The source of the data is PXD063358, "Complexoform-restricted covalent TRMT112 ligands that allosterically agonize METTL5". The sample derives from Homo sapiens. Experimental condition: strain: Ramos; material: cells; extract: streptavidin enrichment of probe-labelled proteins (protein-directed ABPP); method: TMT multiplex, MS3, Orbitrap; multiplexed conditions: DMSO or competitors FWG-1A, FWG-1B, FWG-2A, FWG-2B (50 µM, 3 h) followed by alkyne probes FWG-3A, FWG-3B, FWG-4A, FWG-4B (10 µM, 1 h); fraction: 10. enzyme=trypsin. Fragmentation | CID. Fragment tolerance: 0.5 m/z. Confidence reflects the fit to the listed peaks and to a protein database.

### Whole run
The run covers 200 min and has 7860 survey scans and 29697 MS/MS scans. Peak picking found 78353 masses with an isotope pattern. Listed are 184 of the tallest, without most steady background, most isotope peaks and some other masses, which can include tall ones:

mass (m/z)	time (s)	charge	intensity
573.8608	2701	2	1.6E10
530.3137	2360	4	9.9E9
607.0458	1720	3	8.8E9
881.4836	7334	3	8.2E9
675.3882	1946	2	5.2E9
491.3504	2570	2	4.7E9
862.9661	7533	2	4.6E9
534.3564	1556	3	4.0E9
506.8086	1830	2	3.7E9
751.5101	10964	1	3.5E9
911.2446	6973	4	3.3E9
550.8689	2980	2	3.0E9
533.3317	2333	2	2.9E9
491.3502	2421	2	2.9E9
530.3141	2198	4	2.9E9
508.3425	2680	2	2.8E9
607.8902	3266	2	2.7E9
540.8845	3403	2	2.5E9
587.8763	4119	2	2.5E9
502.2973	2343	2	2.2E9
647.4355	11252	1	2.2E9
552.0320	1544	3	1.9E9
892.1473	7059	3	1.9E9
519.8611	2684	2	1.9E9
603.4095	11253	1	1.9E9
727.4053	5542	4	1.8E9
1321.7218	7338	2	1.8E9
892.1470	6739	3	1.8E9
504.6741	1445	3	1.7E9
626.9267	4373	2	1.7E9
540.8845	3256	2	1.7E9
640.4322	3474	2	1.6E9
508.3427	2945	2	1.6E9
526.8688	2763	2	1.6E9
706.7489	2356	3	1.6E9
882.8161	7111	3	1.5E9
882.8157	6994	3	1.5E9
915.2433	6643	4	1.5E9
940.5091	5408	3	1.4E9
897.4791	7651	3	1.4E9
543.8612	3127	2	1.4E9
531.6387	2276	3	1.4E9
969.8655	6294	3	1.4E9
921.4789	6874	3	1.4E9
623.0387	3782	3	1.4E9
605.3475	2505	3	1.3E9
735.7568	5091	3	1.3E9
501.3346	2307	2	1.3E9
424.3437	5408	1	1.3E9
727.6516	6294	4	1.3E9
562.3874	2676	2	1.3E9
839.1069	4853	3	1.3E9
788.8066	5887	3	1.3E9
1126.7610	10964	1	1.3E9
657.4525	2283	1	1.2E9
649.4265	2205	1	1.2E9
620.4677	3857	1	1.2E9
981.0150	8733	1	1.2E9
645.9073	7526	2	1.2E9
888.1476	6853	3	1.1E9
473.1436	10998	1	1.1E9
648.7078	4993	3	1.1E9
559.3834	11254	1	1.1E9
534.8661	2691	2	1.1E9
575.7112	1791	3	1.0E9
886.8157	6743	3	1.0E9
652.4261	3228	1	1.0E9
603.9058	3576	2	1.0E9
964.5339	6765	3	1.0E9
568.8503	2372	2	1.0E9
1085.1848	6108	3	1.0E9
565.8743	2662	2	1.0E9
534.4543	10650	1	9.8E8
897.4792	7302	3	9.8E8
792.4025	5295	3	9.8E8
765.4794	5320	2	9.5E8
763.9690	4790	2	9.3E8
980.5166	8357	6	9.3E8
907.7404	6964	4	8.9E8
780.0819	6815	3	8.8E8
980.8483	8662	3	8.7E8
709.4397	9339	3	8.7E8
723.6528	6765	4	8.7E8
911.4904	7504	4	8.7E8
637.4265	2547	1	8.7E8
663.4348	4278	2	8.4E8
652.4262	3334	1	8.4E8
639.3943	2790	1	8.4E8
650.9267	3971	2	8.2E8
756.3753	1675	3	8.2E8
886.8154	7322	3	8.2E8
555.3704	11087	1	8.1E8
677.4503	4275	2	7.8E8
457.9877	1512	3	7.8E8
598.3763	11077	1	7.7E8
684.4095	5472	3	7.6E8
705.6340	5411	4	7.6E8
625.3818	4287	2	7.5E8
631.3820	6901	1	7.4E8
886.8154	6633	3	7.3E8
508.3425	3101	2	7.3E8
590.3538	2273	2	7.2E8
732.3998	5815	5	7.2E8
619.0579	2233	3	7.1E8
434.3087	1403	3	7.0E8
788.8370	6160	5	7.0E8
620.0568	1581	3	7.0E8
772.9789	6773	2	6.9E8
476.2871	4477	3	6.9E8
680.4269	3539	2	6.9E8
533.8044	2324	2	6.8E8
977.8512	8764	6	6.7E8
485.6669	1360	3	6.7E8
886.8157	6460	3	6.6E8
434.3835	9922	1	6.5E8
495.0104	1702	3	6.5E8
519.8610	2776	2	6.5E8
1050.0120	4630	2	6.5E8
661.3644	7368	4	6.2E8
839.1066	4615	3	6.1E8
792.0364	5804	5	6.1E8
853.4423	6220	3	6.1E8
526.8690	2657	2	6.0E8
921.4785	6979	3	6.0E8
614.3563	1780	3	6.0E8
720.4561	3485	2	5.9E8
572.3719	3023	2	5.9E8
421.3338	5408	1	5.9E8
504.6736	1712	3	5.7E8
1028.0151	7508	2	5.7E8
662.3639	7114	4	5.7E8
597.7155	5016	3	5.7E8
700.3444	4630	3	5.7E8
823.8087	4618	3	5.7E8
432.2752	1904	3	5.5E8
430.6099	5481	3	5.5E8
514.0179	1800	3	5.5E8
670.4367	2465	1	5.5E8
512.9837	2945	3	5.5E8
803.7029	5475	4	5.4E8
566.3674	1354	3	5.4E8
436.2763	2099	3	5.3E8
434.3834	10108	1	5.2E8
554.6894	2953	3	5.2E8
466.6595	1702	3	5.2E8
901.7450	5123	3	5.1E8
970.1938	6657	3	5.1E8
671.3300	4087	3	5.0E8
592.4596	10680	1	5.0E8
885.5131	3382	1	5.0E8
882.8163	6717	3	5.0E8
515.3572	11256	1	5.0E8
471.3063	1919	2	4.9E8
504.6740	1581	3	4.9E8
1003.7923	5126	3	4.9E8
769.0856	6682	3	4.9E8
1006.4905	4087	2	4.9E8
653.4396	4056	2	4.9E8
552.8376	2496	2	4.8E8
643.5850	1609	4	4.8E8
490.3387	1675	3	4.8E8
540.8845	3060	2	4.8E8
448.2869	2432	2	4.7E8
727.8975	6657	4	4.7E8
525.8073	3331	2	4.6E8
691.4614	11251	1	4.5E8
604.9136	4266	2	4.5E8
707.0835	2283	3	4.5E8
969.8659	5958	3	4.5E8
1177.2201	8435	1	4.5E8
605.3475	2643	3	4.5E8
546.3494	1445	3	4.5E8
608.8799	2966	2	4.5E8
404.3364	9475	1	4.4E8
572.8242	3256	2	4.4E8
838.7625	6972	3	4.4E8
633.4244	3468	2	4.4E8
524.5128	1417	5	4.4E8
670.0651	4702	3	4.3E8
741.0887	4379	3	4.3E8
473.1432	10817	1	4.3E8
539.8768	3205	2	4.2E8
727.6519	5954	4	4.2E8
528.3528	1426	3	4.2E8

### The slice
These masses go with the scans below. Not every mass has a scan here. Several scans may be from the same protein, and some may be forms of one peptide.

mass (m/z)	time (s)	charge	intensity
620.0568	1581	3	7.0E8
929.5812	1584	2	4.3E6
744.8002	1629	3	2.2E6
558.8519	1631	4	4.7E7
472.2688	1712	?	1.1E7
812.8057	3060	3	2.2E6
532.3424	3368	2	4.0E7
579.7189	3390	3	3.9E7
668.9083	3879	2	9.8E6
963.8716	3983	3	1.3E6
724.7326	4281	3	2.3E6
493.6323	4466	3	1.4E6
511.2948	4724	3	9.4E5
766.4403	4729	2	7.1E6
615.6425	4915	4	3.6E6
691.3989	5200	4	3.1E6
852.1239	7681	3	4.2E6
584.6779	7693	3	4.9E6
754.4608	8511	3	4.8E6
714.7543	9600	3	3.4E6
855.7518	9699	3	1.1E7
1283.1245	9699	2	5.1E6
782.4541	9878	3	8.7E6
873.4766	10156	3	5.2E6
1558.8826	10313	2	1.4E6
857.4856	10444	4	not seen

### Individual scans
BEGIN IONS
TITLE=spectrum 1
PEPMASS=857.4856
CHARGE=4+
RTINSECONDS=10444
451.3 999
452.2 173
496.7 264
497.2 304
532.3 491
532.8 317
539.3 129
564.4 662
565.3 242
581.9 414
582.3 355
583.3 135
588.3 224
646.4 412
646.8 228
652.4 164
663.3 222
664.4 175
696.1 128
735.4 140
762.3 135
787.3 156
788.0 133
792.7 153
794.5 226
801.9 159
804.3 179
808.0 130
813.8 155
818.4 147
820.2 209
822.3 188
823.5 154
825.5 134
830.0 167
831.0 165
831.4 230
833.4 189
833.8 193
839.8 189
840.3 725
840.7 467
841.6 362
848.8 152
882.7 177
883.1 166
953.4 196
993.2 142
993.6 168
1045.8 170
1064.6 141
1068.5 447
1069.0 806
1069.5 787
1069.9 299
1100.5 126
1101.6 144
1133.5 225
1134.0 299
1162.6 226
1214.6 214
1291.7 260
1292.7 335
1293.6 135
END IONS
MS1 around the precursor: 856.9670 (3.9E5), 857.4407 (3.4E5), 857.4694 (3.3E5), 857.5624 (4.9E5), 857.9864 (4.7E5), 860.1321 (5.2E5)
Assignments: y1 = 451.3 | y1 13C = 452.2 | b8^2+ = 532.3 | y2 = 564.4 | y2 13C = 565.3 | b9^2+ = 581.9 | b3 = 588.3 | y3-NH3 or b10^2+ = 646.4 | y3 = 663.3 | b4 = 735.4 | y4 = 794.5 | b14^2+ = 882.7 | y17^2+ = 1069.0 | b9 = 1162.6 | b10 = 1291.7
Leading candidate: [+304.2071]-IVAFADAAVEPIDFPIAPVYAASMVLK[+304.2071]
Assignment confidence: fairly high

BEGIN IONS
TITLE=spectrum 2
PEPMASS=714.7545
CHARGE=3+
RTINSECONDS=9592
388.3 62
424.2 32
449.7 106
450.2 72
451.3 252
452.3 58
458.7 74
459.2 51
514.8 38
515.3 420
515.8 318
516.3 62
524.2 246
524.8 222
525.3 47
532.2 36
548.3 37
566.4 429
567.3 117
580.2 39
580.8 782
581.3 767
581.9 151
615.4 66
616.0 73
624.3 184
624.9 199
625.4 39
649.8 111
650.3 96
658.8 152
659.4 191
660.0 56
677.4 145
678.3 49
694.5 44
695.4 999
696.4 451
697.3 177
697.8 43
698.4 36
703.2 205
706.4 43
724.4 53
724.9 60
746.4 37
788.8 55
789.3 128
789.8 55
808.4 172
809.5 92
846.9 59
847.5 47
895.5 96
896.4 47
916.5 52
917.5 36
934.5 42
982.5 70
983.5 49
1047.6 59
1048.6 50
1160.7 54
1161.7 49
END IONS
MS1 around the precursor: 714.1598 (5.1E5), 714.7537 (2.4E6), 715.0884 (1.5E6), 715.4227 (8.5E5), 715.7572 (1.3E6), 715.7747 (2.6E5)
Assignments: y1 = 451.3 | y1 13C = 452.3 | b7-H2O^2+ = 515.3 | b7^2+ = 524.2 | y2 = 566.4 | y2 13C = 567.3 | b8^2+ = 580.8 | b9^2+ = 624.9 | b10-H2O^2+ = 658.8 | y3-H2O = 677.4 | y3 = 695.4 | y3 13C = 696.4 | b12^2+ = 789.3 | y4 = 808.4 | y4 13C = 809.5 | b5 = 847.5 | y5 = 895.5 | y5 13C = 896.4 | b6 = 934.5 | y6 = 982.5 | y6 13C = 983.5 | b7 = 1047.6 | b7 13C = 1048.6 | b8 = 1160.7 | b8 13C = 1161.7
Leading candidate: [+304.2071]-LSQLTSLLSSIEDK[+304.2071]
Assignment confidence: high

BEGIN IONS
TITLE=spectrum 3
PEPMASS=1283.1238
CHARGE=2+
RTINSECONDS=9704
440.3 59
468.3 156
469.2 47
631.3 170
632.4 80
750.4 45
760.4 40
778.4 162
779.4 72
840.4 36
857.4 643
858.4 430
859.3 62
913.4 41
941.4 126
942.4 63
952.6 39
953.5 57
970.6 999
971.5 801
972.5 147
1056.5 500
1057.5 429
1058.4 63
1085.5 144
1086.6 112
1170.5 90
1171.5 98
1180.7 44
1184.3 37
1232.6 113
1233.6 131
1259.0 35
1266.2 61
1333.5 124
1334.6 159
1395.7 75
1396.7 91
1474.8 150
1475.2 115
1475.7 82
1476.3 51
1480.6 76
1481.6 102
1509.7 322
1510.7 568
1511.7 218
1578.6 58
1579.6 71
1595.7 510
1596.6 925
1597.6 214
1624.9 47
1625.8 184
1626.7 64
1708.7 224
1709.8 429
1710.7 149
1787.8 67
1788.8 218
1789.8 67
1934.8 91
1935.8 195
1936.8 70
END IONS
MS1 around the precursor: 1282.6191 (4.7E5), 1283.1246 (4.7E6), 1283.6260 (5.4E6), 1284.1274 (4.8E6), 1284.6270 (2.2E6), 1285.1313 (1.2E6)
Assignments: a1 = 440.3 | b1 = 468.3 | b1 13C = 469.2 | b2 = 631.3 | y5 = 632.4 | a3 = 750.4 | b3 = 778.4 | b3 13C = 779.4 | y8-NH3 = 840.4 | y8 = 857.4 | y8 13C = 858.4 | a4 = 913.4 | b4 = 941.4 | b4 13C = 942.4 | y9-NH3 = 953.5 | y9 = 970.6 | b5 = 1056.5 | y10 = 1085.5 | y10 13C = 1086.6 | b6 = 1170.5 | y11 = 1232.6 | b7 = 1333.5 | y12 = 1395.7 | b8 = 1480.6 | y13 = 1509.7 | b9-NH3 = 1578.6 | b9-NH3 13C = 1579.6 | b9 = 1595.7 | y14 = 1624.9 | b10 = 1708.7 | b11-NH3 = 1788.8 | b11-NH3 13C = 1789.8 | y16 = 1934.8
Leading candidate: [+304.2071]-YYFYDNYFDLPGALLC[+57.0215]AR
Assignment confidence: high

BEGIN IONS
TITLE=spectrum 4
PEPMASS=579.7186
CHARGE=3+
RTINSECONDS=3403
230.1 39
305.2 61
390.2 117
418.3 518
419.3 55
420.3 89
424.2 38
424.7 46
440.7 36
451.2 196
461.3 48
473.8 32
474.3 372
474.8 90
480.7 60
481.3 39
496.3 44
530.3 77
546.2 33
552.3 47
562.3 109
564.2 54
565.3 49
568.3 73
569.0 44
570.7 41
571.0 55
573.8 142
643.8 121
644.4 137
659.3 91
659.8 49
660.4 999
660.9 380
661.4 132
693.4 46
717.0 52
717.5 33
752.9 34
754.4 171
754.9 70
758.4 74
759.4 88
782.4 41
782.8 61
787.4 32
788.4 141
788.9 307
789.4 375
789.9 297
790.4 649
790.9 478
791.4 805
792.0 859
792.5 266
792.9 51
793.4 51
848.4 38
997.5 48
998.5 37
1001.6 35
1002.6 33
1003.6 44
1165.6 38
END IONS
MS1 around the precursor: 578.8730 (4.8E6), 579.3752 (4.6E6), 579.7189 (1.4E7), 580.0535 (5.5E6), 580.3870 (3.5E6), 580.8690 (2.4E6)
Assignments: a1 = 390.2 | b1 = 418.3 | b1 13C = 419.3 | y1 = 451.2 | b3^2+ = 474.3 | y2-H2O = 562.3 | p-H2O^3+ = 573.8 | b6^2+ = 644.4 | y6^2+ = 660.4 | y3 = 693.4 | y4 = 790.4
Leading candidate: [+304.2071]-LPK[+304.2071]PLEK[+304.2071]
Assignment confidence: low

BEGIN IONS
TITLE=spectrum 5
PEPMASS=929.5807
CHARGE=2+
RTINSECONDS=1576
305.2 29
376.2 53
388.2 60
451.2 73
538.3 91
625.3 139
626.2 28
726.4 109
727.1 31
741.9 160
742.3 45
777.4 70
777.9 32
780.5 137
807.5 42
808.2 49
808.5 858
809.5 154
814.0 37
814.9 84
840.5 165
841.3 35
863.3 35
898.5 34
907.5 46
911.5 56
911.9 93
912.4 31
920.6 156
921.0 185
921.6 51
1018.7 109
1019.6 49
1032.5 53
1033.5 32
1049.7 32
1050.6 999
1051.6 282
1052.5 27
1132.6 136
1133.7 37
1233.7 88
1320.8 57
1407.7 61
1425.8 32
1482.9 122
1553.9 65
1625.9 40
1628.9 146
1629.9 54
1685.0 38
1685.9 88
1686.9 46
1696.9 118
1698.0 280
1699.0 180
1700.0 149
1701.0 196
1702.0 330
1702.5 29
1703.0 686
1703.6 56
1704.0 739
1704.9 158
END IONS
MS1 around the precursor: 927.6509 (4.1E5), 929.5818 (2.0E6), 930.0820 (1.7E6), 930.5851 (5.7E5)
Assignments: b1 = 376.2 | y1 = 451.2 | y2 = 538.3 | y3 = 625.3 | y3 13C = 626.2 | y4 = 726.4 | y8^2+ = 741.9 | a2 = 780.5 | b2 = 808.5 | b2 13C = 809.5 | y5 = 840.5 | y5 13C = 841.3 | p-H2O^2+ = 920.6 | b4 = 1018.7 | b4 13C = 1019.6 | y7-H2O = 1032.5 | y7 = 1050.6 | y7 13C = 1051.6 | b5 = 1132.6 | b5 13C = 1133.7 | b6 = 1233.7 | b7 = 1320.8 | b8 = 1407.7 | y8 = 1482.9
Leading candidate: [+304.2071]-AK[+304.2071]PLNTSSK[+304.2071]
Assignment confidence: high

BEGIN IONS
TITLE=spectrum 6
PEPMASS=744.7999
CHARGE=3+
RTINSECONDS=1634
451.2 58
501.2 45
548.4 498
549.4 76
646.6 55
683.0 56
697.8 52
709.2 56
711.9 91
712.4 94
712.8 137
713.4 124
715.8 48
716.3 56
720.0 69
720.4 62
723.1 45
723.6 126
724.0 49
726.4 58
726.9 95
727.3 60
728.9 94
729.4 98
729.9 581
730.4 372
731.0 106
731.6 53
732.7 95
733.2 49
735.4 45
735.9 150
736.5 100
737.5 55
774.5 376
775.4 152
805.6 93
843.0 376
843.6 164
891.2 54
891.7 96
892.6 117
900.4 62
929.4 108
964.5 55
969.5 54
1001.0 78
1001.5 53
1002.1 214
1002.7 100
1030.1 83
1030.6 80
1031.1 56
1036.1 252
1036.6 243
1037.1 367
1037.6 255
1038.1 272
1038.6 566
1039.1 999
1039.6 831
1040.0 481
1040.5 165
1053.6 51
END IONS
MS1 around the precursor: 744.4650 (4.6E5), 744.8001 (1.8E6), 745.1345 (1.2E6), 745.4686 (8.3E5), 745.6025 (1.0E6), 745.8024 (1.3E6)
Assignments: y1 = 451.2 | y2 = 548.4 | y2 13C = 549.4 | y7^2+ = 683.0 | b5^2+ = 729.9 | y4 = 774.5 | y4 13C = 775.4 | b7^2+ = 843.0 | b8^2+ = 891.7 | b3 = 969.5
Leading candidate: [+304.2071]-K[+304.2071]MTGK[+304.2071]PEPK[+304.2071]
Assignment confidence: high

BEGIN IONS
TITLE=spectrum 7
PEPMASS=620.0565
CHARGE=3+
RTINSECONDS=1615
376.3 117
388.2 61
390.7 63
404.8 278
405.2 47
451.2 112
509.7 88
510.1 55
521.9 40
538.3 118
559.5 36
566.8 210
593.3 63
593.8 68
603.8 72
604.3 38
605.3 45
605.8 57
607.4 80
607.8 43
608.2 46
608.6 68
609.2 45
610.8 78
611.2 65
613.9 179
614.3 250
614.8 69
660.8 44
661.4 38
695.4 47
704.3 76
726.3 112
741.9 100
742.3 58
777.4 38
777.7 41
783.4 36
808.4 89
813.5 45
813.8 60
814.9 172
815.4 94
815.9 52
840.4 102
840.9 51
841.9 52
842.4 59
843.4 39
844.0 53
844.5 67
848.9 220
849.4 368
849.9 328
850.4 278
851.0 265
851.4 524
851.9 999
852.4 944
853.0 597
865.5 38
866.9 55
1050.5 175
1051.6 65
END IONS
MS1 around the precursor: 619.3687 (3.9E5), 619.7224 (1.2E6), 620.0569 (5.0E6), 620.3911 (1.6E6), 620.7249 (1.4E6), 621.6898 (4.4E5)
The same neutral mass as scan 5, in a different charge state. The peaks in common include that scan's b1, b2, y1, y2, y4, y5, y7 and y8^2+.
Assignments: b1 = 376.3 | b2^2+ = 404.8 | y1 = 451.2 | b4^2+ = 509.7 | y2 = 538.3 | b5^2+ = 566.8 | p-H2O^3+ = 614.3 | b7^2+ = 660.8 | b8^2+ = 704.3 | y4 = 726.3 | y8^2+ = 741.9 | b2 = 808.4 | y5 = 840.4 | y7 = 1050.5 | y7 13C = 1051.6
Leading candidate: [+304.2071]-AK[+304.2071]PLNTSSK[+304.2071]
Assignment confidence: fairly high

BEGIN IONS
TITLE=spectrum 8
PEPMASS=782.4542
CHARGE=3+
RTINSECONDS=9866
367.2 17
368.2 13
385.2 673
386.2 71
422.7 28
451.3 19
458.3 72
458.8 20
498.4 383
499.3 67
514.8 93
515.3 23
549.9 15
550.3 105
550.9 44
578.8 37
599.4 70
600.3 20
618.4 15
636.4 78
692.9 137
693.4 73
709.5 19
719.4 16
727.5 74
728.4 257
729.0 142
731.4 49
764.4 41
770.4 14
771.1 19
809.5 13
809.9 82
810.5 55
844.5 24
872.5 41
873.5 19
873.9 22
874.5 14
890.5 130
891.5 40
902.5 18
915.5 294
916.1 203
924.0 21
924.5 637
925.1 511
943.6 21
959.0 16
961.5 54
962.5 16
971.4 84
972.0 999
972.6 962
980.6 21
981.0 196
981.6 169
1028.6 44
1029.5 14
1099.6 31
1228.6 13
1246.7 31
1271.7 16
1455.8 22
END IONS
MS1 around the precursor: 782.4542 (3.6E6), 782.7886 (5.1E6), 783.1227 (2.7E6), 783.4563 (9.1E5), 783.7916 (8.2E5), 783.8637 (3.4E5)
Assignments: y3 = 385.2 | y3 13C = 386.2 | y4 = 498.4 | y4 13C = 499.3 | b8^2+ = 514.8 | b9^2+ = 550.3 | b10^2+ = 578.8 | y5 = 599.4 | b4 = 618.4 | b11^2+ = 636.4 | b12^2+ = 692.9 | y6 = 727.5 | b13^2+ = 728.4 | b5 = 731.4 | b14^2+ = 809.9 | b6 = 844.5 | y7-H2O = 872.5 | y7-H2O 13C = 873.5 | b15^2+ = 873.9 | y7 = 890.5 | y7 13C = 891.5 | b7 or b16-H2O^2+ = 915.5 | b16^2+ = 924.5 | y8-H2O = 943.6 | y8 = 961.5 | y8 13C = 962.5 | b17-H2O^2+ = 972.0 | b17^2+ = 981.0 | b8 = 1028.6 | b8 13C = 1029.5 | b9 = 1099.6 | y11 = 1246.7 | b13 = 1455.8
Leading candidate: [+304.2071]-GQGAILALAGDLAYQTLPLR
Assignment confidence: high

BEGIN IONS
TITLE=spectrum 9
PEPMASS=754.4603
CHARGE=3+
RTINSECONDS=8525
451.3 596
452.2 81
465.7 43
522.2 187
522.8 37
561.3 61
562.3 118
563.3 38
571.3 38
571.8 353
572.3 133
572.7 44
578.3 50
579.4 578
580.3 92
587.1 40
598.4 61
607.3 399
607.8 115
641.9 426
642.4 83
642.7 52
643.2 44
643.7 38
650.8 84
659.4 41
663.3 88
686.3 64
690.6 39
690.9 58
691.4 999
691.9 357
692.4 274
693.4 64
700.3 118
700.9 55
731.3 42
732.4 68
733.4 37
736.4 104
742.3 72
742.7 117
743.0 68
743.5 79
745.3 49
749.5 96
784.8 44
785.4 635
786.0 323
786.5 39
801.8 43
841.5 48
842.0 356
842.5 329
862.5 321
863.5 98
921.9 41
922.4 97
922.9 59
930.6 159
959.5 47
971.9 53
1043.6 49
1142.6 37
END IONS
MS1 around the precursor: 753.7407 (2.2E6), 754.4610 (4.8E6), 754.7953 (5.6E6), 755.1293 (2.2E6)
Assignments: y1 = 451.3 | y1 13C = 452.2 | b7^2+ = 522.2 | y2-H2O = 561.3 | y2-NH3 = 562.3 | y2-NH3 13C = 563.3 | b8^2+ = 571.8 | y2 = 579.4 | y2 13C = 580.3 | b9^2+ = 607.3 | b10-H2O^2+ = 641.9 | b10^2+ = 650.8 | b3 = 663.3 | b11-H2O^2+ = 691.4 | y3 = 692.4 | y3 13C = 693.4 | b11^2+ = 700.3 | y12-H2O^2+ = 742.7 | y4 = 749.5 | b13^2+ = 785.4 | b14^2+ = 842.0 | y5 = 862.5 | y5 13C = 863.5 | b6 = 930.6 | b7 = 1043.6 | b8 = 1142.6
Leading candidate: [+304.2071]-ETQPGLLVASVLGLQK[+304.2071]
Assignment confidence: high

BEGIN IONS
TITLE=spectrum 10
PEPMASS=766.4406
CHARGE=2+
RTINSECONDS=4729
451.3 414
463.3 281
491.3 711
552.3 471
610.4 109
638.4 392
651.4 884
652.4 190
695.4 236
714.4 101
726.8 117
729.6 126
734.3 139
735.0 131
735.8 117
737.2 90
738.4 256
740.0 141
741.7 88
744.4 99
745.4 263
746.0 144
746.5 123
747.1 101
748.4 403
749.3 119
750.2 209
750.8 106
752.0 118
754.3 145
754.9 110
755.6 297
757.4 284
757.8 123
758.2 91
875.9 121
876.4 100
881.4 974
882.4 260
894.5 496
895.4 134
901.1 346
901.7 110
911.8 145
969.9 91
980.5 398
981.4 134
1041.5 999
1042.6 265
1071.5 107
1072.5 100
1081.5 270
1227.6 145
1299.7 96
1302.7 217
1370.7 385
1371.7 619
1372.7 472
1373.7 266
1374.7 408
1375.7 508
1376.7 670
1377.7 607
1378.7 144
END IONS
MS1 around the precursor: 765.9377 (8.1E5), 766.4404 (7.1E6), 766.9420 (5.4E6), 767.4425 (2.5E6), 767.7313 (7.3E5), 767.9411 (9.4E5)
Assignments: y1 = 451.3 | a2 = 463.3 | b2 = 491.3 | y2 = 552.3 | a3 = 610.4 | b3 = 638.4 | y3 = 651.4 | y3 13C = 652.4 | y4 = 738.4 | p-H2O^2+ = 757.4 | b5 = 881.4 | b5 13C = 882.4 | y5 = 894.5 | y5 13C = 895.4 | b6 = 980.5 | b6 13C = 981.4 | y6 = 1041.5 | y6 13C = 1042.6 | b7 = 1081.5
Leading candidate: [+304.2071]-DAM[+15.9949]RSVTK[+304.2071]
Assignment confidence: high

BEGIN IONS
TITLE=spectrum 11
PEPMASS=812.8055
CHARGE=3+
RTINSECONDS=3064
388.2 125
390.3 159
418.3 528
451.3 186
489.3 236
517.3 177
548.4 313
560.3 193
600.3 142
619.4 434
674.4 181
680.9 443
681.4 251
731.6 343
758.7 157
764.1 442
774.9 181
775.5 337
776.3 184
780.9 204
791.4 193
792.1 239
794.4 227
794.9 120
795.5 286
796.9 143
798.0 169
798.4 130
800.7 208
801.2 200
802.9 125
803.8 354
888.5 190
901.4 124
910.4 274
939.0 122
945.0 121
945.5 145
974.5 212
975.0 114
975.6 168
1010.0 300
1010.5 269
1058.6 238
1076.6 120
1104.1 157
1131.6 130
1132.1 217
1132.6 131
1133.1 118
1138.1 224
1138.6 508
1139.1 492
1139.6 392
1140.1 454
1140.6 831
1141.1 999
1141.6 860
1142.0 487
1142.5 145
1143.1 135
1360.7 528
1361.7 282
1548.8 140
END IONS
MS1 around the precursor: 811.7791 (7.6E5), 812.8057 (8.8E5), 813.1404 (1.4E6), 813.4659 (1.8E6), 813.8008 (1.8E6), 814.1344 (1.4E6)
Assignments: a1 = 390.3 | b1 = 418.3 | y1 = 451.3 | b2 = 489.3 | y2 = 548.4 | b3 = 560.3 | b4 = 674.4 | y10^2+ = 680.9 | y11^2+ = 731.6 | y12^2+ = 774.9 | b5 = 775.5 | b5 13C = 776.3 | b14^2+ = 802.9 | b6 = 888.5 | y15^2+ = 939.0 | b16^2+ = 945.0 | y16^2+ = 974.5 | y17^2+ = 1010.0 | b8-H2O = 1058.6 | b8 = 1076.6 | y10 = 1360.7 | y10 13C = 1361.7 | y12 = 1548.8
Leading candidate: [+304.2071]-LAANTLSTPSGSSLQRPK[+304.2071]
Assignment confidence: high

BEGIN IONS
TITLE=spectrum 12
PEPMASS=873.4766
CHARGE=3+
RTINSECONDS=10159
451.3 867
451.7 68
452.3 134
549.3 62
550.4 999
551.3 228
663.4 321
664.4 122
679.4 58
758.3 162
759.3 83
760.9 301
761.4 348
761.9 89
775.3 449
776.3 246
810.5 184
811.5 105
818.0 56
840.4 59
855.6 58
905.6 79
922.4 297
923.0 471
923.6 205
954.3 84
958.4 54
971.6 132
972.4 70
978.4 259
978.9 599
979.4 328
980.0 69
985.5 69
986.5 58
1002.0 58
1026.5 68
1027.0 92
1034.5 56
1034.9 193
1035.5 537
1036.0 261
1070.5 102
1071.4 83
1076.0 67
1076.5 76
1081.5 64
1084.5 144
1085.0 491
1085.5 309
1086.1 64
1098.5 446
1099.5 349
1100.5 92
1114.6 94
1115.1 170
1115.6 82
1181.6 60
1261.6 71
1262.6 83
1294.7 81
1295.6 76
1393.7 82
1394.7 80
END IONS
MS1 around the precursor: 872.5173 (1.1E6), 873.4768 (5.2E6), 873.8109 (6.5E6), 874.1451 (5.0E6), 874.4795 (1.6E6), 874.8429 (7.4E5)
Assignments: y1 = 451.3 | y2 = 550.4 | y2 13C = 551.3 | y3 = 663.4 | y3 13C = 664.4 | b7-NH3 = 758.3 | b7-NH3 13C = 759.3 | y10^2+ = 761.4 | b7 = 775.3 | b7 13C = 776.3 | y4 = 810.5 | y4 13C = 811.5 | y13^2+ = 923.0 | b17^2+ = 978.9 | b9 = 985.5 | y15^2+ = 1002.0 | b18^2+ = 1035.5 | b10-NH3 = 1081.5 | b19^2+ = 1085.0 | b10 = 1098.5 | b10 13C = 1099.5 | y17^2+ = 1115.1 | b11 = 1261.6
Leading candidate: YNLPESAPLIYNSFAQFLVK[+304.2071]
Assignment confidence: high

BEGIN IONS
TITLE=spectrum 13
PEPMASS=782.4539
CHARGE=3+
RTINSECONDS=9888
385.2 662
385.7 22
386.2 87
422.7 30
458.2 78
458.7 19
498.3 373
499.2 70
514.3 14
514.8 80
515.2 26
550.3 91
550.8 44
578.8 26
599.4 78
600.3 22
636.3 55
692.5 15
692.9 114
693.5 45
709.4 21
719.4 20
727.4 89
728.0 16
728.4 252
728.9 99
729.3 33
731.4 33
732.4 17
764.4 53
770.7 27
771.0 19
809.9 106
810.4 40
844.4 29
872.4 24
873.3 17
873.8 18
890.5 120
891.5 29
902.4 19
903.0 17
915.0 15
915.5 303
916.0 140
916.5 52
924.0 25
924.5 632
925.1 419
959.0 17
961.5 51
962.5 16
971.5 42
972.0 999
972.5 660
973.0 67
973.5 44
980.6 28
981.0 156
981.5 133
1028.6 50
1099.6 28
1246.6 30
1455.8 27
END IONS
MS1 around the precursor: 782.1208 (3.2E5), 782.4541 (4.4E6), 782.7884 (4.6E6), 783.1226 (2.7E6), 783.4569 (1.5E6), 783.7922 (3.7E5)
The same precursor as scan 8 and at about the same time. Recurring here: that scan's b17^2+, y3, y4, y5, y6, y7, y8 and y11.
Assignments: y3 = 385.2 | y4 = 498.3 | y4 13C = 499.2 | b9^2+ = 550.3 | b10^2+ = 578.8 | y5 = 599.4 | b11^2+ = 636.3 | b12^2+ = 692.9 | y6-H2O = 709.4 | b13-H2O^2+ = 719.4 | y6 = 727.4 | b13^2+ = 728.4 | b5 = 731.4 | b5 13C = 732.4 | b14^2+ = 809.9 | b6 = 844.4 | y7-H2O = 872.4 | y7-H2O 13C = 873.3 | y7 = 890.5 | y7 13C = 891.5 | b7 or b16-H2O^2+ = 915.5 | b16^2+ = 924.5 | y8 = 961.5 | y8 13C = 962.5 | b17-H2O^2+ = 972.0 | b17^2+ = 981.0 | b8 = 1028.6 | b9 = 1099.6 | y11 = 1246.6 | b13 = 1455.8
Leading candidate: [+304.2071]-GQGAILALAGDLAYQTLPLR
Assignment confidence: high

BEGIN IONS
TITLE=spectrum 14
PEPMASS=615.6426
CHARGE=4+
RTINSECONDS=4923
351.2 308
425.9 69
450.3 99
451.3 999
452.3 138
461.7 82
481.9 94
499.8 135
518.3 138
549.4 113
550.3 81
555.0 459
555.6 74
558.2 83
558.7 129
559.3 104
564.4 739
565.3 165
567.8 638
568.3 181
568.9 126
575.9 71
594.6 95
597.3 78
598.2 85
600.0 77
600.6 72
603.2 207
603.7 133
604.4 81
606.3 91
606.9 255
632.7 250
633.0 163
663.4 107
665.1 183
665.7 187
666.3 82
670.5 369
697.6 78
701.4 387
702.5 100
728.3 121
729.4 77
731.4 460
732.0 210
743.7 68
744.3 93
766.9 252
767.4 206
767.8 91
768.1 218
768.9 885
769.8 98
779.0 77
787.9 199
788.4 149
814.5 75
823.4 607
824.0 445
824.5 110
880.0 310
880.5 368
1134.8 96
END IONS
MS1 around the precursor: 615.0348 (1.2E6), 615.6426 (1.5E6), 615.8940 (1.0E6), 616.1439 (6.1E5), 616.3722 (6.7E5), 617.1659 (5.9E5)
Assignments: y3^2+ = 351.2 | y1 = 451.3 | y1 13C = 452.3 | b3^2+ = 461.7 | y6^2+ = 499.8 | b4^2+ = 518.3 | y7-H2O^2+ = 555.6 | y2 = 564.4 | y2 13C = 565.3 | b5^2+ = 567.8 | b12^3+ = 633.0 | y9^2+ = 663.4 | b13^3+ = 670.5 | y3 = 701.4 | y3 13C = 702.5 | b8^2+ = 731.4 | b9-H2O^2+ = 779.0 | b9^2+ = 787.9 | y4 = 814.5 | b10^2+ = 823.4 | b11^2+ = 880.5 | b5 = 1134.8
Leading candidate: [+304.2071]-K[+304.2071]GQIVPTELALHLK[+304.2071]
Assignment confidence: high

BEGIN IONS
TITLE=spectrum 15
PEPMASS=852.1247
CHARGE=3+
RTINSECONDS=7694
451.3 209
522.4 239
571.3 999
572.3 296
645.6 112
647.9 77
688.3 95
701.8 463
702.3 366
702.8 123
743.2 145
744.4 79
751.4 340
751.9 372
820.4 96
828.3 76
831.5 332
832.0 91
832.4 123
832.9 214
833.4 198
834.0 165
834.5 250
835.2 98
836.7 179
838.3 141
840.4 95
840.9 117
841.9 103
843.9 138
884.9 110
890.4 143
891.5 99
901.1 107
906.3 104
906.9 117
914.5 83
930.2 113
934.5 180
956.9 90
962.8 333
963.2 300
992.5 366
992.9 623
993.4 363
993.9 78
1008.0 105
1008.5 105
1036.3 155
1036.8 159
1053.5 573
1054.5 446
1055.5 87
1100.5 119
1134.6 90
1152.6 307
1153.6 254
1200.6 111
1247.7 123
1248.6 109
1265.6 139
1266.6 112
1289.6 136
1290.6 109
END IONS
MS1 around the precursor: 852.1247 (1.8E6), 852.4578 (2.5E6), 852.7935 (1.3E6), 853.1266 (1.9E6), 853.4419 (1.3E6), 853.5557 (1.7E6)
Assignments: y5 = 571.3 | y5 13C = 572.3 | y11^2+ = 645.6 | y12^2+ or b10^2+ = 701.8 | b11^2+ = 751.9 | b12^2+ = 832.9 | y8 = 890.4 | y8 13C = 891.5 | b13^2+ = 906.9 | b15^2+ = 992.9 | b6 = 1008.5 | y9 = 1053.5 | y9 13C = 1054.5 | y10 or b8 = 1152.6 | b9-H2O = 1247.7 | b9-H2O 13C = 1248.6 | b9 = 1265.6 | b9 13C = 1266.6 | y11 = 1289.6 | y11 13C = 1290.6
Leading candidate: [+304.2071]-ILSENFGSIHVYFGDPVSLR
Assignment confidence: fairly high

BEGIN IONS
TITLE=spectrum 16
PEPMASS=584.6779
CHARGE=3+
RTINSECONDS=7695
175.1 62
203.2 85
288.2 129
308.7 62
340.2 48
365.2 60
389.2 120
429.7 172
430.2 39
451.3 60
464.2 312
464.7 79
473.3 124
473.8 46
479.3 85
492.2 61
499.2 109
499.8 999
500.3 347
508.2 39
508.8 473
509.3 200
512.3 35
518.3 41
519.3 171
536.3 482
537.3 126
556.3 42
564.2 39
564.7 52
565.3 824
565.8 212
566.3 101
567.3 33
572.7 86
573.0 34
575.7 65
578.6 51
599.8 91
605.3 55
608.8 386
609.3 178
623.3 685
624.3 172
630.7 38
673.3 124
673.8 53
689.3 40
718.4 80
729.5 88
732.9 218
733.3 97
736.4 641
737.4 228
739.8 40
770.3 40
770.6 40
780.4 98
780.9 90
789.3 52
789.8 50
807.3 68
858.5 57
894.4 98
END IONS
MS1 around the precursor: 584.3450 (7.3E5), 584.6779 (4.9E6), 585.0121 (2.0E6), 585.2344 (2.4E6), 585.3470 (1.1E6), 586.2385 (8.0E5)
Assignments: y1 = 175.1 | y2 = 288.2 | y3 = 389.2 | b5^2+ = 429.7 | b6-H2O^2+ = 464.2 | b6^2+ = 473.3 | b7-H2O^2+ = 499.8 | b7^2+ = 508.8 | y9^2+ = 512.3 | y4-H2O = 518.3 | b2 = 519.3 | y4 = 536.3 | y4 13C = 537.3 | b8-H2O^2+ = 556.3 | b8^2+ = 565.3 | y5-H2O = 605.3 | b9^2+ = 608.8 | y5 = 623.3 | y5 13C = 624.3 | y6-H2O = 718.4 | b4 = 729.5 | b11^2+ = 732.9 | y6 = 736.4 | y6 13C = 737.4 | b5 = 858.5 | y8 = 894.4
Leading candidate: [+304.2071]-TLPLESALSFTIR
Assignment confidence: high

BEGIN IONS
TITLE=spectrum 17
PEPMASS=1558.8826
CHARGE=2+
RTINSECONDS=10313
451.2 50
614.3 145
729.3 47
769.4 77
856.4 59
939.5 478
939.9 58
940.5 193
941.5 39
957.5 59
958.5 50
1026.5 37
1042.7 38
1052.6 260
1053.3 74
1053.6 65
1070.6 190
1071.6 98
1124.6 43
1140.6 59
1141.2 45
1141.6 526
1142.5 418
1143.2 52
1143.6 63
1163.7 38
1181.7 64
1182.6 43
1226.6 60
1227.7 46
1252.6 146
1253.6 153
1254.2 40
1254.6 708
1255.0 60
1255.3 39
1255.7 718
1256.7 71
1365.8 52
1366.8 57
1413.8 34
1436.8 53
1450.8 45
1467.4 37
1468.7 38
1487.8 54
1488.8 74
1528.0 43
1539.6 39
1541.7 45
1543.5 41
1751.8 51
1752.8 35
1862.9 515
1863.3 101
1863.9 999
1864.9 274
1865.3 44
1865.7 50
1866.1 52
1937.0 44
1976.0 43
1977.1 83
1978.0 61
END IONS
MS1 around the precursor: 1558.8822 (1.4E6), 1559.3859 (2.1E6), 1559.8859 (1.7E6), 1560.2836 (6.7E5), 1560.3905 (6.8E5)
Assignments: y1 = 451.2 | y2 = 614.3 | y3 = 729.3 | b4 = 769.4 | b5 = 856.4 | y5 = 939.5 | b6 = 957.5 | y6 or b7-H2O = 1052.6 | b7 = 1070.6 | b7 13C = 1071.6 | b8-NH3 = 1124.6 | b8 = 1141.6 | b8 13C = 1142.5 | y7-H2O = 1163.7 | y7 = 1181.7 | y7 13C = 1182.6 | a9 = 1226.6 | y8 = 1252.6 | b9 = 1254.6 | y9 = 1365.8 | y10 = 1436.8 | y14 = 1862.9 | y15 = 1976.0
Leading candidate: [+304.2071]-ISTYSTIAIPSIEAIAELPLDYK[+304.2071]
Assignment confidence: high

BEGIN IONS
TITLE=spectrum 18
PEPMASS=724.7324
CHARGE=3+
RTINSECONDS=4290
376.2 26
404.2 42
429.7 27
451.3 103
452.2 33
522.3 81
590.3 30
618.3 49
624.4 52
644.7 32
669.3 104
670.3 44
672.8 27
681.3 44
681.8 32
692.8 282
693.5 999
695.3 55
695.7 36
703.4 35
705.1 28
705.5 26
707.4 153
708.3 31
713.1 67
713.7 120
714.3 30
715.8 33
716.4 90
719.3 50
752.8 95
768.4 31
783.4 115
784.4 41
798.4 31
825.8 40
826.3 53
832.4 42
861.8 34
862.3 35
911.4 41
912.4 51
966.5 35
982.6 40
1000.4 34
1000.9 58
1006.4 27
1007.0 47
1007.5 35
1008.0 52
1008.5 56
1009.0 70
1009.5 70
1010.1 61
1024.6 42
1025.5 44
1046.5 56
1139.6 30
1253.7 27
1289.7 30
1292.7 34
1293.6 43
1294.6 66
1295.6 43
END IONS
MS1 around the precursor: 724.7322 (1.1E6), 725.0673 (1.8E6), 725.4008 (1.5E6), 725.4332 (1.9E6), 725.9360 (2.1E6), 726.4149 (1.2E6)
Assignments: y1 = 451.3 | y1 13C = 452.2 | y2 = 522.3 | y3 = 669.3 | y3 13C = 670.3 | b10^2+ = 752.8 | y4 = 783.4 | y4 13C = 784.4 | b4 = 798.4 | b11^2+ = 825.8 | b5 = 911.4 | b6 = 1024.6
Leading candidate: [+304.2071]-GYC[+57.0215]LIINNHNFAK[+304.2071]
Assignment confidence: medium

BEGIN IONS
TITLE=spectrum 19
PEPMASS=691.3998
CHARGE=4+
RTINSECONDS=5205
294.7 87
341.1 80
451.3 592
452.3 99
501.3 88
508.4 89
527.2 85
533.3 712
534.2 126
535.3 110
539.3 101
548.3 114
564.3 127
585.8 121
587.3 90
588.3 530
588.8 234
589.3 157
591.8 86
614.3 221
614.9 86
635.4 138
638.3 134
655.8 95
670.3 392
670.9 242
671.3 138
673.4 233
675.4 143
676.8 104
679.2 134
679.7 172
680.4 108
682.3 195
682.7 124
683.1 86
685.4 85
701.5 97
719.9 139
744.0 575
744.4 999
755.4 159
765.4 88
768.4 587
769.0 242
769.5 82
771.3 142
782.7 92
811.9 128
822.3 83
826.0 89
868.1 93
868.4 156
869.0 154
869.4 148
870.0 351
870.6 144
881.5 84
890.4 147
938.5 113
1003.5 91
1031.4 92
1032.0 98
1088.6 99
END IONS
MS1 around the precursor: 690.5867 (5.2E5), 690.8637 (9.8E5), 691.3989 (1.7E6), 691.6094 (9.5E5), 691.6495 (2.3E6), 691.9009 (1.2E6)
Assignments: y2^2+ = 294.7 | y1 = 451.3 | y1 13C = 452.3 | y5^2+ = 501.3 | b2 = 533.3 | b2 13C = 534.2 | y2 = 588.3 | b5^2+ = 588.8 | y7^2+ = 614.3 | b6^2+ = 670.3 | y3 = 701.5 | y13^3+ = 744.0 | b4 = 744.4 | b8^2+ = 768.4 | b10^2+ = 881.5 | b11^2+ = 938.5 | b12^2+ = 1032.0 | b13^2+ = 1088.6
Leading candidate: [+304.2071]-LDPNK[+304.2071]YPVPENWLHK[+304.2071]
Assignment confidence: high

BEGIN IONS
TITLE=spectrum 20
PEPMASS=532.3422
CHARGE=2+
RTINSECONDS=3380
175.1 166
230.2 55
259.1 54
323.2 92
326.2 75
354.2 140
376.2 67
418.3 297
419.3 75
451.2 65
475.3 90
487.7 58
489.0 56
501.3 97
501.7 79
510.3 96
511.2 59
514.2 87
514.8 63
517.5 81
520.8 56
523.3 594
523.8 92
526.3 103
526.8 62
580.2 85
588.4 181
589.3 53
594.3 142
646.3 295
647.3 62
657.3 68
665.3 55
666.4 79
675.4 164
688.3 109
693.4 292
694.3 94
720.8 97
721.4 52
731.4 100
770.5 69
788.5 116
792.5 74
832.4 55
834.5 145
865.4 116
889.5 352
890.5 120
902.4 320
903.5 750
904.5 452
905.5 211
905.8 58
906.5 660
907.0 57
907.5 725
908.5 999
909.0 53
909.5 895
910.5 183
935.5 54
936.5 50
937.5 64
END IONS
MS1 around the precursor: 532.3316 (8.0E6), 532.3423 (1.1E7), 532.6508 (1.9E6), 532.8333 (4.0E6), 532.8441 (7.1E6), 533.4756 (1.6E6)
Assignments: y1 = 175.1 | y2-NH3 = 259.1 | b1 = 418.3 | b1 13C = 419.3 | b2 = 475.3 | p-H2O^2+ = 523.3 | b3 = 588.4 | y6 = 646.3 | y6 13C = 647.3 | b4-H2O = 657.3 | b4 = 675.4 | b5-H2O = 770.5 | b5 = 788.5 | b6 = 889.5 | b6 13C = 890.5
Leading candidate: [+304.2071]-LGISLTR
Assignment confidence: fairly high
Competing matches: [+304.2071]-IGISLTR - very low

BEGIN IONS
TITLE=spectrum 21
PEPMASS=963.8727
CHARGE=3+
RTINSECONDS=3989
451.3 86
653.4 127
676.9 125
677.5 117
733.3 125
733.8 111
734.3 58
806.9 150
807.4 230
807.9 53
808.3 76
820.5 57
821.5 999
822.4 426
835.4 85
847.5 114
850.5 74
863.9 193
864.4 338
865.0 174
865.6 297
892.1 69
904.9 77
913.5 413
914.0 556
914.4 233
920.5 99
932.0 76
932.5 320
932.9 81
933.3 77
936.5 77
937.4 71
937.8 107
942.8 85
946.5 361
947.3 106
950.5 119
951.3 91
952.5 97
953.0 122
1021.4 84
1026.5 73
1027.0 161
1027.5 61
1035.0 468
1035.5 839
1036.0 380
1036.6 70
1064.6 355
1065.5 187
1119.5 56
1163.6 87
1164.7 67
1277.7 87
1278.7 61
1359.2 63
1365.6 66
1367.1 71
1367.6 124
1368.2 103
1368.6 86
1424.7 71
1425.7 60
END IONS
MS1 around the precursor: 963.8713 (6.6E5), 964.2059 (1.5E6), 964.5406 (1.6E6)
Assignments: y1 = 451.3 | y3 = 653.4 | b6^2+ = 676.9 | b7^2+ = 733.3 | b8^2+ = 807.4 | y5 = 821.5 | y5 13C = 822.4 | b2 = 850.5 | b9^2+ = 864.4 | b10^2+ = 914.0 | a3 = 936.5 | y6 = 950.5 | b12^2+ = 1035.5 | y7 = 1064.6 | y7 13C = 1065.5 | y8 = 1163.6 | y8 13C = 1164.7 | y9 = 1277.7 | y9 13C = 1278.7 | y10 = 1424.7 | y10 13C = 1425.7
Leading candidate: [+304.2071]-K[+304.2071]INNNC[+57.0215]IFNVNEPATTK[+304.2071]
Assignment confidence: high

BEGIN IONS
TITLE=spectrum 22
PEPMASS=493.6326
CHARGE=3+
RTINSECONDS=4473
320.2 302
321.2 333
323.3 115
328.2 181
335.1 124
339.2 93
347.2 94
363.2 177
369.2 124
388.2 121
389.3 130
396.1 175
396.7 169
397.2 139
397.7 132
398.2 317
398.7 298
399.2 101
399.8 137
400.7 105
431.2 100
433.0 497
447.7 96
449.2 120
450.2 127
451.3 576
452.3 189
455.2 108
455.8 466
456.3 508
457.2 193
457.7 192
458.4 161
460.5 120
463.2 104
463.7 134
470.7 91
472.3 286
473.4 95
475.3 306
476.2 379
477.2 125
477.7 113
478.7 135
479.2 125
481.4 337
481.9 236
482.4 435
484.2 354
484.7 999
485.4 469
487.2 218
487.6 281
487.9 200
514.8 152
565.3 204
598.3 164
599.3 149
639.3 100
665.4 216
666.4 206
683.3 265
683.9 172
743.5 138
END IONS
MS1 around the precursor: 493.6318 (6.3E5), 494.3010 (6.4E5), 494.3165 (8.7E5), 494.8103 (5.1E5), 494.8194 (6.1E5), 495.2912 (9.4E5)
Assignments: y5^2+ = 433.0 | y1 = 451.3 | b6^2+ or y6^2+ = 514.8 | y3 = 665.4 | b3 = 743.5
Leading candidate: [+304.2071]-FYQATIK[+304.2071]
Assignment confidence: medium

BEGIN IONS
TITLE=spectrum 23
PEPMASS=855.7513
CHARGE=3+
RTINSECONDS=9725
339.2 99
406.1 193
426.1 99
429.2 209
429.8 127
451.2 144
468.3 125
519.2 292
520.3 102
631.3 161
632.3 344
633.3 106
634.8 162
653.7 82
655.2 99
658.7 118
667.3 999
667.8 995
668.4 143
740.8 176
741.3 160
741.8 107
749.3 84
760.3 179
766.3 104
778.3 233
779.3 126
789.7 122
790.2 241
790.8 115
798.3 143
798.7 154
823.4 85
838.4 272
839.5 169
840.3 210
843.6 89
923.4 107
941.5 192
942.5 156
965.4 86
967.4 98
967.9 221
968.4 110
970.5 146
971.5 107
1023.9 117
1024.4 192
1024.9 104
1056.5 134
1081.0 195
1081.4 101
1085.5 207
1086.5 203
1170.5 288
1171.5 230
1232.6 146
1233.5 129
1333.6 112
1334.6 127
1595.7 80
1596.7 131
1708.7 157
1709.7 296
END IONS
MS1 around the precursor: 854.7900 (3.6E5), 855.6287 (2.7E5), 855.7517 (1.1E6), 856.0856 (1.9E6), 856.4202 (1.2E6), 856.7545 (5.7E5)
The same neutral mass as scan 3, at another charge and at about the same time. Shared peaks include that scan's b6, b7, b9, b10, y5, y9, y10 and y11.
Assignments: y3 = 406.1 | y8^2+ = 429.2 | b1 = 468.3 | y4 = 519.2 | y4 13C = 520.3 | b2 = 631.3 | y5 = 632.3 | y5 13C = 633.3 | b7^2+ = 667.3 | y7 = 760.3 | b3 = 778.3 | b3 13C = 779.3 | b9^2+ = 798.3 | b4-H2O = 923.4 | b4 = 941.5 | b13^2+ = 967.4 | y16^2+ = 968.4 | y9 = 970.5 | y9 13C = 971.5 | b14^2+ = 1024.4 | b5 = 1056.5 | b15^2+ = 1081.0 | y10 = 1085.5 | b6 = 1170.5 | b6 13C = 1171.5 | y11 = 1232.6 | y11 13C = 1233.5 | b7 = 1333.6 | b9 = 1595.7 | b10 = 1708.7
Leading candidate: [+304.2071]-YYFYDNYFDLPGALLC[+57.0215]AR
Assignment confidence: high

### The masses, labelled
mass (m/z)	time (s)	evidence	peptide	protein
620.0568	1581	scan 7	[+304.2071]-AK[+304.2071]PLNTSSK[+304.2071]	NT5DC1
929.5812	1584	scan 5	[+304.2071]-AK[+304.2071]PLNTSSK[+304.2071]	NT5DC1
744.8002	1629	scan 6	[+304.2071]-K[+304.2071]MTGK[+304.2071]PEPK[+304.2071]	NT5DC1
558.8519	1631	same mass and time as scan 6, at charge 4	[+304.2071]-K[+304.2071]MTGK[+304.2071]PEPK[+304.2071]	NT5DC1
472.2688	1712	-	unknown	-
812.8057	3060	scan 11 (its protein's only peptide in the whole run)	[+304.2071]-LAANTLSTPSGSSLQRPK[+304.2071]	BOD1L1 (rests on one peptide)
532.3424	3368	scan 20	[+304.2071]-LGISLTR	PNPLA2 (or a close relative)
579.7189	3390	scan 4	[+304.2071]-LPK[+304.2071]PLEK[+304.2071] (only a guess)	CCNB1, if the peptide is right
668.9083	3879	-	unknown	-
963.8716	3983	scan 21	[+304.2071]-K[+304.2071]INNNC[+57.0215]IFNVNEPATTK[+304.2071]	GNPAT
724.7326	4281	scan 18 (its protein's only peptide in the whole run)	[+304.2071]-GYC[+57.0215]LIINNHNFAK[+304.2071] (uncertain)	CASP8, if the peptide is right (rests on one peptide)
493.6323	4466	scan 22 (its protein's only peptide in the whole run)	[+304.2071]-FYQATIK[+304.2071] (uncertain)	HMSD, if the peptide is right (rests on one peptide)
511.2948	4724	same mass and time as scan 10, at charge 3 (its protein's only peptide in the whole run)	[+304.2071]-DAM[+15.9949]RSVTK[+304.2071]	DDX56 (rests on one peptide)
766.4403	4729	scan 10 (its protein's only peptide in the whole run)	[+304.2071]-DAM[+15.9949]RSVTK[+304.2071]	DDX56 (rests on one peptide)
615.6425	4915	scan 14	[+304.2071]-K[+304.2071]GQIVPTELALHLK[+304.2071]	HPS3
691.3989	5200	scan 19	[+304.2071]-LDPNK[+304.2071]YPVPENWLHK[+304.2071]	FEN1
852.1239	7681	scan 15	[+304.2071]-ILSENFGSIHVYFGDPVSLR	GNPAT
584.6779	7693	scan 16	[+304.2071]-TLPLESALSFTIR	PNPLA2
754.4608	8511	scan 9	[+304.2071]-ETQPGLLVASVLGLQK[+304.2071]	HPS3
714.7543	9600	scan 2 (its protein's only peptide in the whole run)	[+304.2071]-LSQLTSLLSSIEDK[+304.2071]	INPP5D (rests on one peptide)
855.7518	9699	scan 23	[+304.2071]-YYFYDNYFDLPGALLC[+57.0215]AR	NT5DC1
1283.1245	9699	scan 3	[+304.2071]-YYFYDNYFDLPGALLC[+57.0215]AR	NT5DC1
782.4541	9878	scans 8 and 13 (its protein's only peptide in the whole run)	[+304.2071]-GQGAILALAGDLAYQTLPLR	LIME1 (rests on one peptide)
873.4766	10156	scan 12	YNLPESAPLIYNSFAQFLVK[+304.2071]	NT5DC1
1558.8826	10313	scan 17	[+304.2071]-ISTYSTIAIPSIEAIAELPLDYK[+304.2071]	NT5DC1
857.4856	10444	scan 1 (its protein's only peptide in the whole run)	[+304.2071]-IVAFADAAVEPIDFPIAPVYAASMVLK[+304.2071]	ACAT1 (rests on one peptide)

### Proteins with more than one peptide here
- Scans 3, 5, 6, 7, 12, 17 and 23: 5 peptides of 5'-nucleotidase domain-containing protein 1 (NT5DC1, Q5TFE4). These scans cover residues 24-43, 124-141, 299-307, 365-373 and 402-424 of its 455 residues.
- Scans 9 and 14: 2 peptides of BLOC-2 complex member HPS3 (HPS3, Q969F9). These scans cover residues 721-750 of its 1004 residues.
- Scans 15 and 21: 2 peptides of Dihydroxyacetone phosphate acyltransferase (GNPAT, O15228). These scans cover residues 316-335 and 645-661 of its 680 residues.
- Scans 16 and 20: 2 peptides of Patatin-like phospholipase domain-containing protein 2 (PNPLA2, Q96AD5). These scans cover residues 114-120 and 339-351 of its 504 residues. 1 of the peptides could also come from a close relative.